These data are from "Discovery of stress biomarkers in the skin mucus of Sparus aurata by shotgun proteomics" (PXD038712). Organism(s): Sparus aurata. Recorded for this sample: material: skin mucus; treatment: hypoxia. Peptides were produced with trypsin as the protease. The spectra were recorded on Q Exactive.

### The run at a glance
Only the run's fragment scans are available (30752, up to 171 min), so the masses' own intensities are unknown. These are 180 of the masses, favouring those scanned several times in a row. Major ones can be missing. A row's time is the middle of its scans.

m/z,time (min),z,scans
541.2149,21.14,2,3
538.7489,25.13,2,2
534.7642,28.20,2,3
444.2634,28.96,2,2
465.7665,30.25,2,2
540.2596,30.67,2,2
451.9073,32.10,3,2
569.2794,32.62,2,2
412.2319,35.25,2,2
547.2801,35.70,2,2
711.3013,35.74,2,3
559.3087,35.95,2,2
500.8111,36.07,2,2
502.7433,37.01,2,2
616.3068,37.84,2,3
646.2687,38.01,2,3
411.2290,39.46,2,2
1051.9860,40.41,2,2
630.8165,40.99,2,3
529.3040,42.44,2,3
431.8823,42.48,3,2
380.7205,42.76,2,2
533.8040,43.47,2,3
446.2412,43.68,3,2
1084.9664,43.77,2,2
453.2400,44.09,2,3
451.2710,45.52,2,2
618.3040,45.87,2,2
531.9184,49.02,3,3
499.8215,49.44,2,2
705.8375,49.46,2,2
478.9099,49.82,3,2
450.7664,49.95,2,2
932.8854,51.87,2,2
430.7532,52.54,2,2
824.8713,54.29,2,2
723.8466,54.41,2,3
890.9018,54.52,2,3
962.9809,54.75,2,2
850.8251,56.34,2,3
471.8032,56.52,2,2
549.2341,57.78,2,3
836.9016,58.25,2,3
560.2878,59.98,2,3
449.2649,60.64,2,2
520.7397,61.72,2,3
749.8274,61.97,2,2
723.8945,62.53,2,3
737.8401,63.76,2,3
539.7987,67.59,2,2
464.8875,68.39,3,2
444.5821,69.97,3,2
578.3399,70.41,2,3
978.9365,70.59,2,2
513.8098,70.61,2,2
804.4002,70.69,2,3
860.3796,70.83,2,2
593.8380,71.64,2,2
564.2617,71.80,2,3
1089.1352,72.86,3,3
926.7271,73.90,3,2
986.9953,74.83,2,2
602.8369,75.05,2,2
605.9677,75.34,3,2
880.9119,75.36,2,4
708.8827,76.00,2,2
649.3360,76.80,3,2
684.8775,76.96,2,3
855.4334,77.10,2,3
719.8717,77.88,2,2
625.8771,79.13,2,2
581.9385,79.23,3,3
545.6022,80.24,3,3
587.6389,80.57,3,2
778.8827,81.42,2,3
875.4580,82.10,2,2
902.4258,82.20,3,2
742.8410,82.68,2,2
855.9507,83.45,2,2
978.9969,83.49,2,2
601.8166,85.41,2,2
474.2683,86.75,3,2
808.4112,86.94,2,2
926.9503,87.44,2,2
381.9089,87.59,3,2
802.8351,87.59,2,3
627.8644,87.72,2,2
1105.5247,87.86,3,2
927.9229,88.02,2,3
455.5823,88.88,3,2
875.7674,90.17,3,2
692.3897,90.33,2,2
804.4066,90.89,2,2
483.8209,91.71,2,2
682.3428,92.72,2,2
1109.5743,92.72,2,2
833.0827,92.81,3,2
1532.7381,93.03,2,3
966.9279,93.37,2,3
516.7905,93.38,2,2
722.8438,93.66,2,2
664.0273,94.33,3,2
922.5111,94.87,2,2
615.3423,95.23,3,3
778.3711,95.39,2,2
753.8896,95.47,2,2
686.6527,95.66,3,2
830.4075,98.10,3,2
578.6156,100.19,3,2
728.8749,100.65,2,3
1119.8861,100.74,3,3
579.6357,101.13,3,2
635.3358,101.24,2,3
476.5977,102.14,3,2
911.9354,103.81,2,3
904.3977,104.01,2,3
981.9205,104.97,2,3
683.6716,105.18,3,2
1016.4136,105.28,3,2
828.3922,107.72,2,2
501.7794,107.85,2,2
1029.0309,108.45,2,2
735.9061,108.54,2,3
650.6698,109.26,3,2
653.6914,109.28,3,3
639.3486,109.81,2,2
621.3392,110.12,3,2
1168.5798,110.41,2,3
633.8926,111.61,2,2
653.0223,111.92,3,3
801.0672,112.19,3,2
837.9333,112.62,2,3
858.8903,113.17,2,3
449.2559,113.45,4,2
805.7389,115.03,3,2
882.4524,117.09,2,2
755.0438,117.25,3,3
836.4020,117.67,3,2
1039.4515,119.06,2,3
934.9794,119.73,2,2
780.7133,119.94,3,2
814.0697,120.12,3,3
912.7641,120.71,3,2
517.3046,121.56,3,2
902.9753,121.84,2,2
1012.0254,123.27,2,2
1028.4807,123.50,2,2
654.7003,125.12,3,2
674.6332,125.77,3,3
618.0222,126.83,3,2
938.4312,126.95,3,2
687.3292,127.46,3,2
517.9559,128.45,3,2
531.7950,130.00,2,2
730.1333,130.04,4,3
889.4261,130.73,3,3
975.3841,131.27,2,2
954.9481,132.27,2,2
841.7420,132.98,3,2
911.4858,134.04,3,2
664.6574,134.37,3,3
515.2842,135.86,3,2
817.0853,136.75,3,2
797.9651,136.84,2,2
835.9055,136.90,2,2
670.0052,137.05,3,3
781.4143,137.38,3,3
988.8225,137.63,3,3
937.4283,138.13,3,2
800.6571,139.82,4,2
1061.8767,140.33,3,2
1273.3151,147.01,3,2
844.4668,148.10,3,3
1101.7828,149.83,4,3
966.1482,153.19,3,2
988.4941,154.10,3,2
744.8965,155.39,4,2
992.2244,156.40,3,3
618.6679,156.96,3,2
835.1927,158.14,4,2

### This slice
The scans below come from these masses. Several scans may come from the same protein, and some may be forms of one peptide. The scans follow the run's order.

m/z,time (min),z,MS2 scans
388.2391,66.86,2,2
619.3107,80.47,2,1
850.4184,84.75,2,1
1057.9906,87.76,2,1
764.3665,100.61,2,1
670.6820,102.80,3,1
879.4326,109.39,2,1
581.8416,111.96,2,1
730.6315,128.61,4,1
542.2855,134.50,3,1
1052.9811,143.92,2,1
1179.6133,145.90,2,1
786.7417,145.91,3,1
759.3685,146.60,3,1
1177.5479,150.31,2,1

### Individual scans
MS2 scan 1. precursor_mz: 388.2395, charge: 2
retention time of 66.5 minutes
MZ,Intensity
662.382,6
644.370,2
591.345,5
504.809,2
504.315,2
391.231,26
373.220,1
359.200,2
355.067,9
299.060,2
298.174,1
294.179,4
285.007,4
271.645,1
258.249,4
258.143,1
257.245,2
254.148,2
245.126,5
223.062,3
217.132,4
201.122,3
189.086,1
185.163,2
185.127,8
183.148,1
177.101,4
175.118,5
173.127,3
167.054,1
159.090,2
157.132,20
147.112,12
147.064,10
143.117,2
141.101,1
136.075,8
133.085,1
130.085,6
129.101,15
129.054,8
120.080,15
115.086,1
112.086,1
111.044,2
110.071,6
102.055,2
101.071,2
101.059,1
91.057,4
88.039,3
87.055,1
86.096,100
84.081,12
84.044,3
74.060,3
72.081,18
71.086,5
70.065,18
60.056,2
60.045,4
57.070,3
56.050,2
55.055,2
Identified fragments: 86.096 [Imm-L/I]; 391.231 [y3]; 157.132 [a2]; 70.065 [Imm-P]; 129.101 [y1-H2O]; 120.080 [Imm-F]; 147.112 [y1]; 84.081 [Imm-K-NH3]; 185.127 [b2]; 662.382 [y6]; 130.085 [y1-NH3]; 591.345 [y5]; 245.126 [int. PF]; 60.045 [Imm-S]; 217.132 [int. PF-CO]; 294.179 [y2]; 201.122 [int. SL]; 173.127 [int. SL-CO]; 504.315 [y4]; 644.370 [y6-H2O]; 254.148 [b3-H2O]; 298.174 [int. SLP]; 373.220 [y3-H2O]
Likeliest peptide: LASLPFK
Conf.: confident, 99%

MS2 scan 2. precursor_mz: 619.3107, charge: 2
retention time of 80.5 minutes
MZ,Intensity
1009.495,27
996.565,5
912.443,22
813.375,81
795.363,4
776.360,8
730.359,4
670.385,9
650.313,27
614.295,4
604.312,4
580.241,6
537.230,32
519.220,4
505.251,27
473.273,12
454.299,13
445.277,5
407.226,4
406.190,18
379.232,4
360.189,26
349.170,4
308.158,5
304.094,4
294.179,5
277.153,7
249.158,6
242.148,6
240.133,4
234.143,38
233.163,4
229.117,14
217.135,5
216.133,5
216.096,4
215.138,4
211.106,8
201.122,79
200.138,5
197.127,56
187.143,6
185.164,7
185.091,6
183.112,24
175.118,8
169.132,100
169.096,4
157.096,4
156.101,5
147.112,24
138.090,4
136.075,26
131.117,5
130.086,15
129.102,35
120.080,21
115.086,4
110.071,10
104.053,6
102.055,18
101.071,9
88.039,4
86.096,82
Identified fragments: 169.132 [int. VP-CO]; 86.096 [Imm-L/I]; 813.375 [y7]; 201.122 [a2]; 197.127 [int. VP]; 234.143 [y2]; 129.102 [y1-H2O]; 537.230 [y5]; 650.313 [y6]; 1009.495 [y9]; 505.251 [y9²⁺]; 360.189 [int. PVY]; 136.075 [Imm-Y]; 147.112 [y1]; 912.443 [y8]; 406.190 [y4]; 102.055 [a1]; 130.086 [y1-NH3]; 229.117 [b2]; 473.273 [int. PVYL]; 211.106 [b2-H2O]; 277.153 [int. YL]; 249.158 [int. YL-CO]; 104.053 [Imm-M]; 308.158 [b3-H2O]; 216.133 [y2-H2O]; 349.170 [y3]; 604.312 [int. PVYLM]; 795.363 [y7-H2O]; 519.220 [y5-H2O]; 304.094 [int. MGD]; 407.226 [b4-H2O]; 88.039 [Imm-D]
Likeliest peptide: EVPVYLMGDSK
Conf.: confident, 99%

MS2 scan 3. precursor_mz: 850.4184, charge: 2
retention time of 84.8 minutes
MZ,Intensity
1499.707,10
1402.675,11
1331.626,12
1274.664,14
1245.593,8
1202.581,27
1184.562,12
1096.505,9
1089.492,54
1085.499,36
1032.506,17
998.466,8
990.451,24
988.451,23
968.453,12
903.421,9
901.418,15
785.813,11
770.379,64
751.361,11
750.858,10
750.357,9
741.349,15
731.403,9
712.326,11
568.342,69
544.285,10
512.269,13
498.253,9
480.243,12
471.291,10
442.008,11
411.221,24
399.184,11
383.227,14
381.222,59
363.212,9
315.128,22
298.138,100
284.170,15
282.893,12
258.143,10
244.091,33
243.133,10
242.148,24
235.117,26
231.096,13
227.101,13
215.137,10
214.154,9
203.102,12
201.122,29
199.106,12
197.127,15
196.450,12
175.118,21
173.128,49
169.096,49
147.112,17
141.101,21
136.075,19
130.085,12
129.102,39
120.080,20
Identified fragments: 298.138 [int. PAE]; 770.379 [y6]; 381.222 [y3]; 1089.492 [y9]; 173.128 [a2]; 129.102 [y1-H2O]; 201.122 [b2]; 1202.581 [y10]; 411.221 [int. LPAE]; 988.451 [y8]; 136.075 [Imm-Y]; 147.112 [y1]; 741.349 [y13-H2O²⁺]; 284.170 [y2]; 901.418 [y7]; 512.269 [int. PAEIT]; 130.085 [y1-NH3]; 1184.562 [y10-H2O]; 1331.626 [y11]; 480.243 [b5-H2O]; 751.361 [y13²⁺ iso2]; 750.858 [y13²⁺ iso1]; 1499.707 [y13]; 544.285 [y4]; 750.357 [y13²⁺]; 498.253 [b5]; 363.212 [y3-H2O]
Likeliest peptide: SLPAEITSMPEYPHK
Conf.: confident, 99%

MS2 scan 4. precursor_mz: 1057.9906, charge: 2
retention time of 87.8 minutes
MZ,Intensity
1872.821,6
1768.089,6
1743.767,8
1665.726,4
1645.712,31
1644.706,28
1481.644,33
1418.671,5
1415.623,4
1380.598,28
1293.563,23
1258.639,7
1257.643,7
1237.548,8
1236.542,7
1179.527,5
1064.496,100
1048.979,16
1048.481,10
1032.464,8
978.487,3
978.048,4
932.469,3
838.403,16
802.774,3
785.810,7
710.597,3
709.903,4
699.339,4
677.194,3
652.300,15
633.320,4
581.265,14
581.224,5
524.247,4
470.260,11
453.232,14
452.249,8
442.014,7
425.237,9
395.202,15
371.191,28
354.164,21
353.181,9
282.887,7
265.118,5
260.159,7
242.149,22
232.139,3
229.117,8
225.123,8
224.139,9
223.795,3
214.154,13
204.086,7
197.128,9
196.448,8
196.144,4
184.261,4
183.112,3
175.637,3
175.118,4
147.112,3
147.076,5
Identified fragments: none made
Likeliest peptide: no peptide assigned

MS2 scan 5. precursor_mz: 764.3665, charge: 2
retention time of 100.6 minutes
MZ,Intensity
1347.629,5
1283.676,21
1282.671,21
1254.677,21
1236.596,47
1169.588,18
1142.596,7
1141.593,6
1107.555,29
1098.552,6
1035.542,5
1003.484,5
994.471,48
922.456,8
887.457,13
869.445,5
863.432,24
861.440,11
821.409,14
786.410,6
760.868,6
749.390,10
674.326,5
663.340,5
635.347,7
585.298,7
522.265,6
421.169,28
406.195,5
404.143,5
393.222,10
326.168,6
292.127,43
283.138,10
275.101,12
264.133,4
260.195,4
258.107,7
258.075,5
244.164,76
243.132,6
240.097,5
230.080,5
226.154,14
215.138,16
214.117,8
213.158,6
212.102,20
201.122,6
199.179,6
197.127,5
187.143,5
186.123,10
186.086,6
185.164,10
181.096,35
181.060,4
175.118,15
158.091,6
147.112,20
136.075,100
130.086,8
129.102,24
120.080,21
Identified fragments: 136.075 [Imm-Y]; 994.471 [y8]; 1236.596 [y10]; 292.127 [b2]; 1107.555 [y9]; 421.169 [b3]; 863.432 [y7]; 120.080 [Imm-F]; 215.138 [int. EI-CO]; 175.118 [y1]; 275.101 [b2-NH3]; 393.222 [y3]; 749.390 [y6]; 258.107 [int. QE]; 635.347 [y5]; 522.265 [y4]; 158.091 [y1-NH3]; 243.132 [int. EI]; 404.143 [b3-NH3]; 240.097 [int. QE-H2O]; 1347.629 [y11-NH3]; 264.133 [a2]
Likeliest peptide: YQEIMNNLEFAR
Conf.: confident, 99%

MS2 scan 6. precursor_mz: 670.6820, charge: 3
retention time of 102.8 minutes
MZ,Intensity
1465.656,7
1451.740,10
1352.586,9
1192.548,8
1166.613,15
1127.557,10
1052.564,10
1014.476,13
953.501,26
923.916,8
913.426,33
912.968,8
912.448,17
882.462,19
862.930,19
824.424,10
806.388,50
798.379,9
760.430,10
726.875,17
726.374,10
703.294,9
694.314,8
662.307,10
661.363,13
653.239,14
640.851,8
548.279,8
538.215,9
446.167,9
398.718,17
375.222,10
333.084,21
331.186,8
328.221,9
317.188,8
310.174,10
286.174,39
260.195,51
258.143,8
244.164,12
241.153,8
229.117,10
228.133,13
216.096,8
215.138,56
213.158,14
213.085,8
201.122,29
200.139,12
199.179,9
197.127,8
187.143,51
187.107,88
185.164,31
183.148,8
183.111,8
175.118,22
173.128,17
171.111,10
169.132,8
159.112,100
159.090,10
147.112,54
Identified fragments: 159.112 [a2]; 187.107 [b2]; 147.112 [y1]; 260.195 [y2]; 806.388 [y14²⁺]; 286.174 [b3]; 185.164 [int. VL-CO]; 201.122 [int. DL-CO]; 953.501 [y8]; 333.084 [int. C(+57.02)GD]; 862.930 [y15²⁺]; 882.462 [y7]; 726.875 [y13²⁺ iso1]; 1166.613 [y10]; 213.158 [int. VL]; 228.133 [int. LN]; 200.139 [int. LN-CO]; 726.374 [y13²⁺]; 375.222 [y3]; 229.117 [int. DL]; 171.111 [int. VA]; 1451.740 [y13]; 1052.564 [y9]; 446.167 [int. LC(+57.02)GD]
Likeliest peptide: SVVLC(+57.02)GDLNVAHQEIDLK
Conf.: confident, 99%

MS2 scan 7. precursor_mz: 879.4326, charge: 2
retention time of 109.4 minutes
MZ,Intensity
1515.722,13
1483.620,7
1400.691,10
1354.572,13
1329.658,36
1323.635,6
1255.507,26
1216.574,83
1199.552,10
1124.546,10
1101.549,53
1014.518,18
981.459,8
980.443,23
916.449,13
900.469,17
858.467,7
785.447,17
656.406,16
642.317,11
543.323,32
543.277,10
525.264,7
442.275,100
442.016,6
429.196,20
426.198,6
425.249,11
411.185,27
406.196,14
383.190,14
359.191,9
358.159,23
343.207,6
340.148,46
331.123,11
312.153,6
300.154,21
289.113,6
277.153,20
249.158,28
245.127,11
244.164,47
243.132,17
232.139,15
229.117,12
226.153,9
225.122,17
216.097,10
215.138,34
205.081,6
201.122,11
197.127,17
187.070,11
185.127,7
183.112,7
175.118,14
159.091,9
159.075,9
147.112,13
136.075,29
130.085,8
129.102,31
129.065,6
Identified fragments: 442.275 [y4]; 1216.574 [y11]; 1101.549 [y10]; 340.148 [b3-H2O]; 1329.658 [y12]; 215.138 [a2]; 543.323 [y5]; 411.185 [b4-H2O]; 358.159 [b3]; 300.154 [int. LDA]; 429.196 [b4]; 1014.518 [y9]; 785.447 [y7]; 225.122 [b2-H2O]; 900.469 [y8]; 243.132 [b2]; 656.406 [y6]; 232.139 [y2]; 175.118 [y1]; 1515.722 [y14]; 229.117 [int. LD]; 187.070 [int. DA]; 201.122 [int. LD-CO]; 425.249 [y4-NH3]; 1199.552 [y11-NH3]; 1400.691 [y13]; 159.075 [int. DA-CO]; 185.127 [int. AL]
Likeliest peptide: ELDALDSNDELTPLGR
Conf.: confident, 99%
Likely co-fragmented peptide: YLEVGGDEFDEEVMK (2+), giving 147.112 [y1]; 277.153 [b2]; 406.196 [b3]; 1255.507 [y11]; 1354.572 [y12]; 1483.620 [y13]

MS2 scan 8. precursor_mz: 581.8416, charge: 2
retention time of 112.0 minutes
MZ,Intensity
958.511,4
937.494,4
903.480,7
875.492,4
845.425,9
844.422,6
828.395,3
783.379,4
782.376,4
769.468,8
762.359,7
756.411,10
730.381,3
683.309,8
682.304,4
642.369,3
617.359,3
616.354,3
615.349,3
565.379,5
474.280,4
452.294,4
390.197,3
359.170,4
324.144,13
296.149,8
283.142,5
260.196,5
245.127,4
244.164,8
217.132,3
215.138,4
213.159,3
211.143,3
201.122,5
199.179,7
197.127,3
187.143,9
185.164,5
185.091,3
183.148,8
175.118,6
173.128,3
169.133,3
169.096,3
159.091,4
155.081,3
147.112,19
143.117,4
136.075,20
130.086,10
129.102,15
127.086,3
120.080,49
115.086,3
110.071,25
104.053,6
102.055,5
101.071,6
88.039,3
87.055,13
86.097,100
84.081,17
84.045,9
Identified fragments: 86.097 [Imm-L/I]; 120.080 [Imm-F]; 147.112 [y1]; 84.081 [Imm-K-NH3]; 129.102 [y1-H2O]; 87.055 [Imm-N]; 756.411 [b7]; 130.086 [y1-NH3]; 903.480 [b8]; 260.196 [y2]; 474.280 [b4]; 642.369 [b6]
Likeliest peptide: RGIFPANFIK
Conf.: confident, 98%

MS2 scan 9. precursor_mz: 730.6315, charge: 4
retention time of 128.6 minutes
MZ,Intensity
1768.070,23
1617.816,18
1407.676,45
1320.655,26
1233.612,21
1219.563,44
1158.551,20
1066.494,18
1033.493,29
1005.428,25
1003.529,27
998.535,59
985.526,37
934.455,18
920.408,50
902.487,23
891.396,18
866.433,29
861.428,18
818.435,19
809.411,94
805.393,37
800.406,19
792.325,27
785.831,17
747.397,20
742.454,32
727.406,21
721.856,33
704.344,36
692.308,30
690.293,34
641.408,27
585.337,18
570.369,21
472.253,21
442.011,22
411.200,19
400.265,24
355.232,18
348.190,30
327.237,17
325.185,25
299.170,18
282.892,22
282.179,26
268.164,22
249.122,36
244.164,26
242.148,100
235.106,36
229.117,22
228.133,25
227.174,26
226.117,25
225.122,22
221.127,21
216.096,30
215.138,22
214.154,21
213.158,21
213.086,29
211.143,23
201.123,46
Identified fragments: none made
Likeliest peptide: unidentified

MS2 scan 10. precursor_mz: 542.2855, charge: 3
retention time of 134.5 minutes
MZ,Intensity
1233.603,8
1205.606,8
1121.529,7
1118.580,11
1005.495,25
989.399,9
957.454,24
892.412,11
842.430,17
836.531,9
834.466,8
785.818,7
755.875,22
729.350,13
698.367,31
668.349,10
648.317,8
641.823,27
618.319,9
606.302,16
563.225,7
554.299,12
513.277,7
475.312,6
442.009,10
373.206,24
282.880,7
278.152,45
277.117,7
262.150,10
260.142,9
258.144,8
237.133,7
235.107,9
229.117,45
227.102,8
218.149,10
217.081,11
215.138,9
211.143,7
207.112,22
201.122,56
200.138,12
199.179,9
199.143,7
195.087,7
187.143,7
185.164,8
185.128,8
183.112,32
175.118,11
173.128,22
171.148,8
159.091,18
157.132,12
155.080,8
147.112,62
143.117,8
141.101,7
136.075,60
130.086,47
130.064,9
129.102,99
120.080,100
Identified fragments: none made
Likeliest peptide: no confident match

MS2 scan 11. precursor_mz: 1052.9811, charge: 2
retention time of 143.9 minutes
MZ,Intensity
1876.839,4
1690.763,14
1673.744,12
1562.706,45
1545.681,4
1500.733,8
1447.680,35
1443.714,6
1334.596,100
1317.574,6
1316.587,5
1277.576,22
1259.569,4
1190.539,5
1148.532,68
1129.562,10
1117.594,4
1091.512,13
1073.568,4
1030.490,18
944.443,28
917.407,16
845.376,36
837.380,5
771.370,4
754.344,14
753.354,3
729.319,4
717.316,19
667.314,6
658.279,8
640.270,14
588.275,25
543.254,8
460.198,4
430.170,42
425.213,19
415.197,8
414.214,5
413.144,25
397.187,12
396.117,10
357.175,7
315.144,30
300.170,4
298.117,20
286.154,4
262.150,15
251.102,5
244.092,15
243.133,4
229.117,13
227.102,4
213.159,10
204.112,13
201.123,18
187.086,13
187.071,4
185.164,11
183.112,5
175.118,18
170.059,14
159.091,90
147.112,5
Identified fragments: 1334.596 [y11]; 159.091 [Imm-W]; 1148.532 [y9]; 1562.706 [y13]; 430.170 [int. WQD]; 845.376 [y6]; 1447.680 [y12]; 315.144 [int. WQ]; 944.443 [y7]; 588.275 [y4]; 1277.576 [y10]; 425.213 [y3]; 717.316 [y5]; 201.123 [a2]; 175.118 [y1]; 244.092 [int. QD]; 262.150 [y2]; 1690.763 [y14]; 754.344 [b6-NH3]; 640.270 [b5-H2O]; 1091.512 [y8]; 229.117 [b2]; 1673.744 [y14-NH3]; 397.187 [b3-H2O]; 658.279 [b5]; 415.197 [b3]; 543.254 [b4]; 357.175 [int. QDL]; 1317.574 [y11-NH3]; 1316.587 [y11-H2O]; 251.102 [int. YS]; 414.214 [int. VWQ]; 837.380 [y14-NH3²⁺]; 771.370 [b6]; 1545.681 [y13-NH3]; 1876.839 [y15]; 187.071 [int. GE]; 286.154 [int. VW]; 1259.569 [y10-H2O]; 753.354 [b6-H2O]
Likeliest peptide: EVWQDLGEGFVQEYYSR
Conf.: confident, 99%

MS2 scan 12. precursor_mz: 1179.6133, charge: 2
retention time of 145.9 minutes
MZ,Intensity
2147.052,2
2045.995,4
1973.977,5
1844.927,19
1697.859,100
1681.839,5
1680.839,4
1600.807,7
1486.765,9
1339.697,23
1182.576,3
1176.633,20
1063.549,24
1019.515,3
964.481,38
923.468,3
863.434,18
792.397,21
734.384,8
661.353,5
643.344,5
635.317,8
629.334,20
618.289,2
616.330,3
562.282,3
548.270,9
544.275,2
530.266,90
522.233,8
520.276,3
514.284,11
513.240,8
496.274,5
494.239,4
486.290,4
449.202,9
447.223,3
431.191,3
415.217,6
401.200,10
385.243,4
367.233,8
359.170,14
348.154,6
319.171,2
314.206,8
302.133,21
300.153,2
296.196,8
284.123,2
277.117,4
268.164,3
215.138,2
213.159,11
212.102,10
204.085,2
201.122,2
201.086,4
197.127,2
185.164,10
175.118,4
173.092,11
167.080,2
Identified fragments: 1697.859 [y15]; 530.266 [y5]; 964.481 [y9]; 1063.549 [y10]; 1339.697 [y12]; 302.133 [int. TAE]; 792.397 [y7]; 629.334 [y6]; 1176.633 [y11]; 1844.927 [y16]; 863.434 [y8]; 359.170 [int. FPN]; 213.159 [b2]; 173.092 [int. TA]; 514.284 [b5]; 212.102 [int. PN]; 185.164 [a2]; 449.202 [int. TAEF]; 1486.765 [y13]; 635.317 [int. PNFYL]; 314.206 [b3]; 522.233 [int. PNFY]; 513.240 [y5-NH3]; 367.233 [b4-H2O]; 734.384 [int. PNFYLV]; 296.196 [b3-H2O]; 1600.807 [y14]; 415.217 [int. ITAE]; 348.154 [int. AEF]; 1973.977 [y17]; 661.353 [b6]; 1681.839 [y15-NH3 iso1]; 643.344 [b6-H2O]; 496.274 [b5-H2O]; 385.243 [b4]; 1680.839 [y15-NH3]; 486.290 [a5]; 201.086 [int. AE]; 175.118 [y1]; 277.117 [int. EF]; 1182.576 [b10]; 1019.515 [b9]; 215.138 [int. IT]; 284.123 [int. TAE-H2O]; 201.122 [int. VT]; 197.127 [int. VP]; 319.171 [y3]
Likeliest peptide: VITAEFPNFYLVTAYVPNSGR
Conf.: confident, 99%

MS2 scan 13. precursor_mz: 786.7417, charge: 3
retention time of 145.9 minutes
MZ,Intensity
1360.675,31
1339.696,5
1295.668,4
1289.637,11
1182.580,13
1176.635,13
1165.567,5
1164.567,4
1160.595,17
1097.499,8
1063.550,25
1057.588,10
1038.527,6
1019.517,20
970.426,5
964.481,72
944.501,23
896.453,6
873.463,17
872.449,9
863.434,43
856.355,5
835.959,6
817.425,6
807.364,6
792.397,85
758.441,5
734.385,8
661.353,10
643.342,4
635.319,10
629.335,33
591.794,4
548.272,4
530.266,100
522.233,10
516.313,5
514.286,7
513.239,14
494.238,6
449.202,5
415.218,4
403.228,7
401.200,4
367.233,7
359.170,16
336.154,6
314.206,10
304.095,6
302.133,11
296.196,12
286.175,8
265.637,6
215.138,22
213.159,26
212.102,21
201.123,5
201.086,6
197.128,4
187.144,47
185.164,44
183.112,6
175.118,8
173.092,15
Same neutral mass as scan 12, in a different charge state and at about the same time. The peaks in common include that scan's y5, y6, y7, y8, y9, y10, y11 and y12.
Identified fragments: 530.266 [y5]; 792.397 [y7]; 964.481 [y9]; 187.144 [int. IT-CO]; 185.164 [a2]; 863.434 [y8]; 629.335 [y6]; 213.159 [b2]; 1063.550 [y10]; 215.138 [int. IT]; 212.102 [int. PN]; 1019.517 [b9]; 359.170 [int. FPN]; 173.092 [int. TA]; 513.239 [y5-NH3]; 1182.580 [b10]; 1176.635 [y11]; 296.196 [b3-H2O]; 302.133 [int. TAE]; 635.319 [int. PNFYL]; 661.353 [b6]; 314.206 [b3]; 522.233 [int. PNFY]; 872.449 [b8]; 734.385 [int. PNFYLV]; 175.118 [y1]; 286.175 [int. ITA]; 514.286 [b5]; 367.233 [b4-H2O]; 201.086 [int. AE]; 265.637 [y5²⁺]; 183.112 [int. VT-H2O]; 336.154 [int. TAY]; 201.123 [int. VT]; 1165.567 [b10-H2O iso1]; 449.202 [int. TAEF]; 1339.696 [y12]; 415.218 [int. ITAE]; 197.128 [int. VP]; 1164.567 [b10-H2O]; 643.342 [b6-H2O]; 1295.668 [b11]
Likeliest peptide: VITAEFPNFYLVTAYVPNSGR
Conf.: confident, 99%

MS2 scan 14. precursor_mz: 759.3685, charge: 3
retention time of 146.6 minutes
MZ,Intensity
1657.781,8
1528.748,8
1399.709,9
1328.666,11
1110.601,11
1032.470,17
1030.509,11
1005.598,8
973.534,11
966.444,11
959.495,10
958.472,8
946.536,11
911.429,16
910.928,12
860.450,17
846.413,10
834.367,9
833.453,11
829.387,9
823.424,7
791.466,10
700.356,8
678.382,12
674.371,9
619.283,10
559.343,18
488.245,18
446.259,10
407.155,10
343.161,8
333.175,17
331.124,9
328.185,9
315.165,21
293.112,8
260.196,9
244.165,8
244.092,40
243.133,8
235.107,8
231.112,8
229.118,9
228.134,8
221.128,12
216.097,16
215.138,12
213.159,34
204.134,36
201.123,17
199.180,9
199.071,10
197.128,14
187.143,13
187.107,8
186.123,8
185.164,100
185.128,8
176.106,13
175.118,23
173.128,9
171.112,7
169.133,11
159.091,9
Identified fragments: 185.164 [a2]; 244.092 [int. DQ]; 204.134 [y2]; 213.159 [b2]; 315.165 [y3-H2O]; 559.343 [y5]; 201.123 [int. DL-CO]; 1032.470 [y17²⁺]; 860.450 [y7]; 333.175 [y3]; 911.429 [y15²⁺ iso1]; 216.097 [int. DQ-CO]; 910.928 [y15²⁺]; 215.138 [int. LE-CO]; 973.534 [y8]; 1110.601 [y9]; 966.444 [y16-NH3²⁺]; 1328.666 [y11]; 446.259 [y4]; 407.155 [int. DQY]; 674.371 [y6]; 829.387 [y14²⁺]; 1399.709 [y12]; 229.118 [int. DL]; 159.091 [Imm-W]; 328.185 [b3]; 293.112 [int. YE]; 343.161 [int. VDQ]; 187.107 [y2-NH3]; 186.123 [y2-H2O]; 1528.748 [y13]; 700.356 [y12²⁺]; 243.133 [int. LE]; 1657.781 [y14]
Likeliest peptide: LVDQYEEASMHLWDLLEGK
Conf.: confident, 99%

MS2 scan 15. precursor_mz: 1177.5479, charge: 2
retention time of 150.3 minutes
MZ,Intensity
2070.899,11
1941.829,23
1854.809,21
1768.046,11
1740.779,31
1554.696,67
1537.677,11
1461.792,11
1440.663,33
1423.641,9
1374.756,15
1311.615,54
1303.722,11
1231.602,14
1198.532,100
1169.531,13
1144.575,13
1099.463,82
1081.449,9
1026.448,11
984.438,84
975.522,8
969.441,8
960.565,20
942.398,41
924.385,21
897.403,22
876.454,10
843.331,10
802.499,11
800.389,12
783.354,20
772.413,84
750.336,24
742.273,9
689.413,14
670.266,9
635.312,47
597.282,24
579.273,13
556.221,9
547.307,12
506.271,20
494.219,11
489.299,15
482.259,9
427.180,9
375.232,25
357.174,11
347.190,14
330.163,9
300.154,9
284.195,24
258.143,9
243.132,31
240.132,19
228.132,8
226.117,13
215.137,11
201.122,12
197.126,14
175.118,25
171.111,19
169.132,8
Identified fragments: 1198.532 [y10]; 984.438 [y8]; 1099.463 [y9]; 1554.696 [y13]; 1311.615 [y11]; 635.312 [y5]; 1440.663 [y12]; 243.132 [int. IE]; 1740.779 [y14]; 175.118 [y1]; 375.232 [y3]; 284.195 [b3]; 750.336 [y6]; 597.282 [b6-NH3]; 897.403 [y7]; 1854.809 [y15]; 506.271 [y4]; 783.354 [b7-NH3]; 171.111 [b2]; 800.389 [b7]; 201.122 [int. SL]; 1537.677 [y13-NH3]; 2070.899 [y17]; 215.137 [int. IE-CO]; 357.174 [int. NEI]; 1026.448 [b9-NH3]; 1423.641 [y12-NH3]; 1081.449 [y9-H2O]; 330.163 [int. IES]; 482.259 [b5-H2O]
Likeliest peptide: GIIESNWNEIVDSFDEMSLR
Conf.: confident, 99%

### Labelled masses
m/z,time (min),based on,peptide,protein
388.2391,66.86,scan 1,LASLPFK,NTF2-related export protein (A0A671U1T9)
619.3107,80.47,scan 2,EVPVYLMGDSK,sh3d21
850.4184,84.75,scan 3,SLPAEITSMPEYPHK,APEX1
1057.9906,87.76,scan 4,unknown,-
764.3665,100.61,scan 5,YQEIMNNLEFAR,CAPRIN1
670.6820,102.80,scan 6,SVVLC(+57.02)GDLNVAHQEIDLK,APEX1
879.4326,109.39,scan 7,ELDALDSNDELTPLGR,DHX9
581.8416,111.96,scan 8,RGIFPANFIK,sh3d21
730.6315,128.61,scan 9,unknown,-
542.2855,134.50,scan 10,unknown,-
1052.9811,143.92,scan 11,EVWQDLGEGFVQEYYSR,NTF2-related export protein (A0A671U1T9)
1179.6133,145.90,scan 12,VITAEFPNFYLVTAYVPNSGR,APEX1
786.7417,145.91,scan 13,VITAEFPNFYLVTAYVPNSGR,APEX1
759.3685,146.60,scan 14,LVDQYEEASMHLWDLLEGK,CAPRIN1
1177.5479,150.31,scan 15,GIIESNWNEIVDSFDEMSLR,RNA helicase (A0A671XKQ0)

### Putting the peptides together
- Scans 1 and 11: 2 peptides of NTF2-related export protein (LOC115578888, A0A671U1T9). These scans cover residues 6-22 and 58-64 of its 130 residues.
- Scans 2 and 8: 2 peptides of SH3 domain containing 21 (sh3d21, A0A671XET6). These scans cover residues 45-65 of its 494 residues.
- Scans 3, 6, 12 and 13: 3 peptides of DNA-(apurinic or apyrimidinic site) endonuclease (APEX1, A0A671VI81). These scans cover residues 156-170, 210-230 and 257-274 of its 370 residues.
- Scans 5 and 14: 2 peptides of Cell cycle associated protein 1b (CAPRIN1, A0A671X9Y5). These scans cover residues 83-94 and 187-205 of its 703 residues.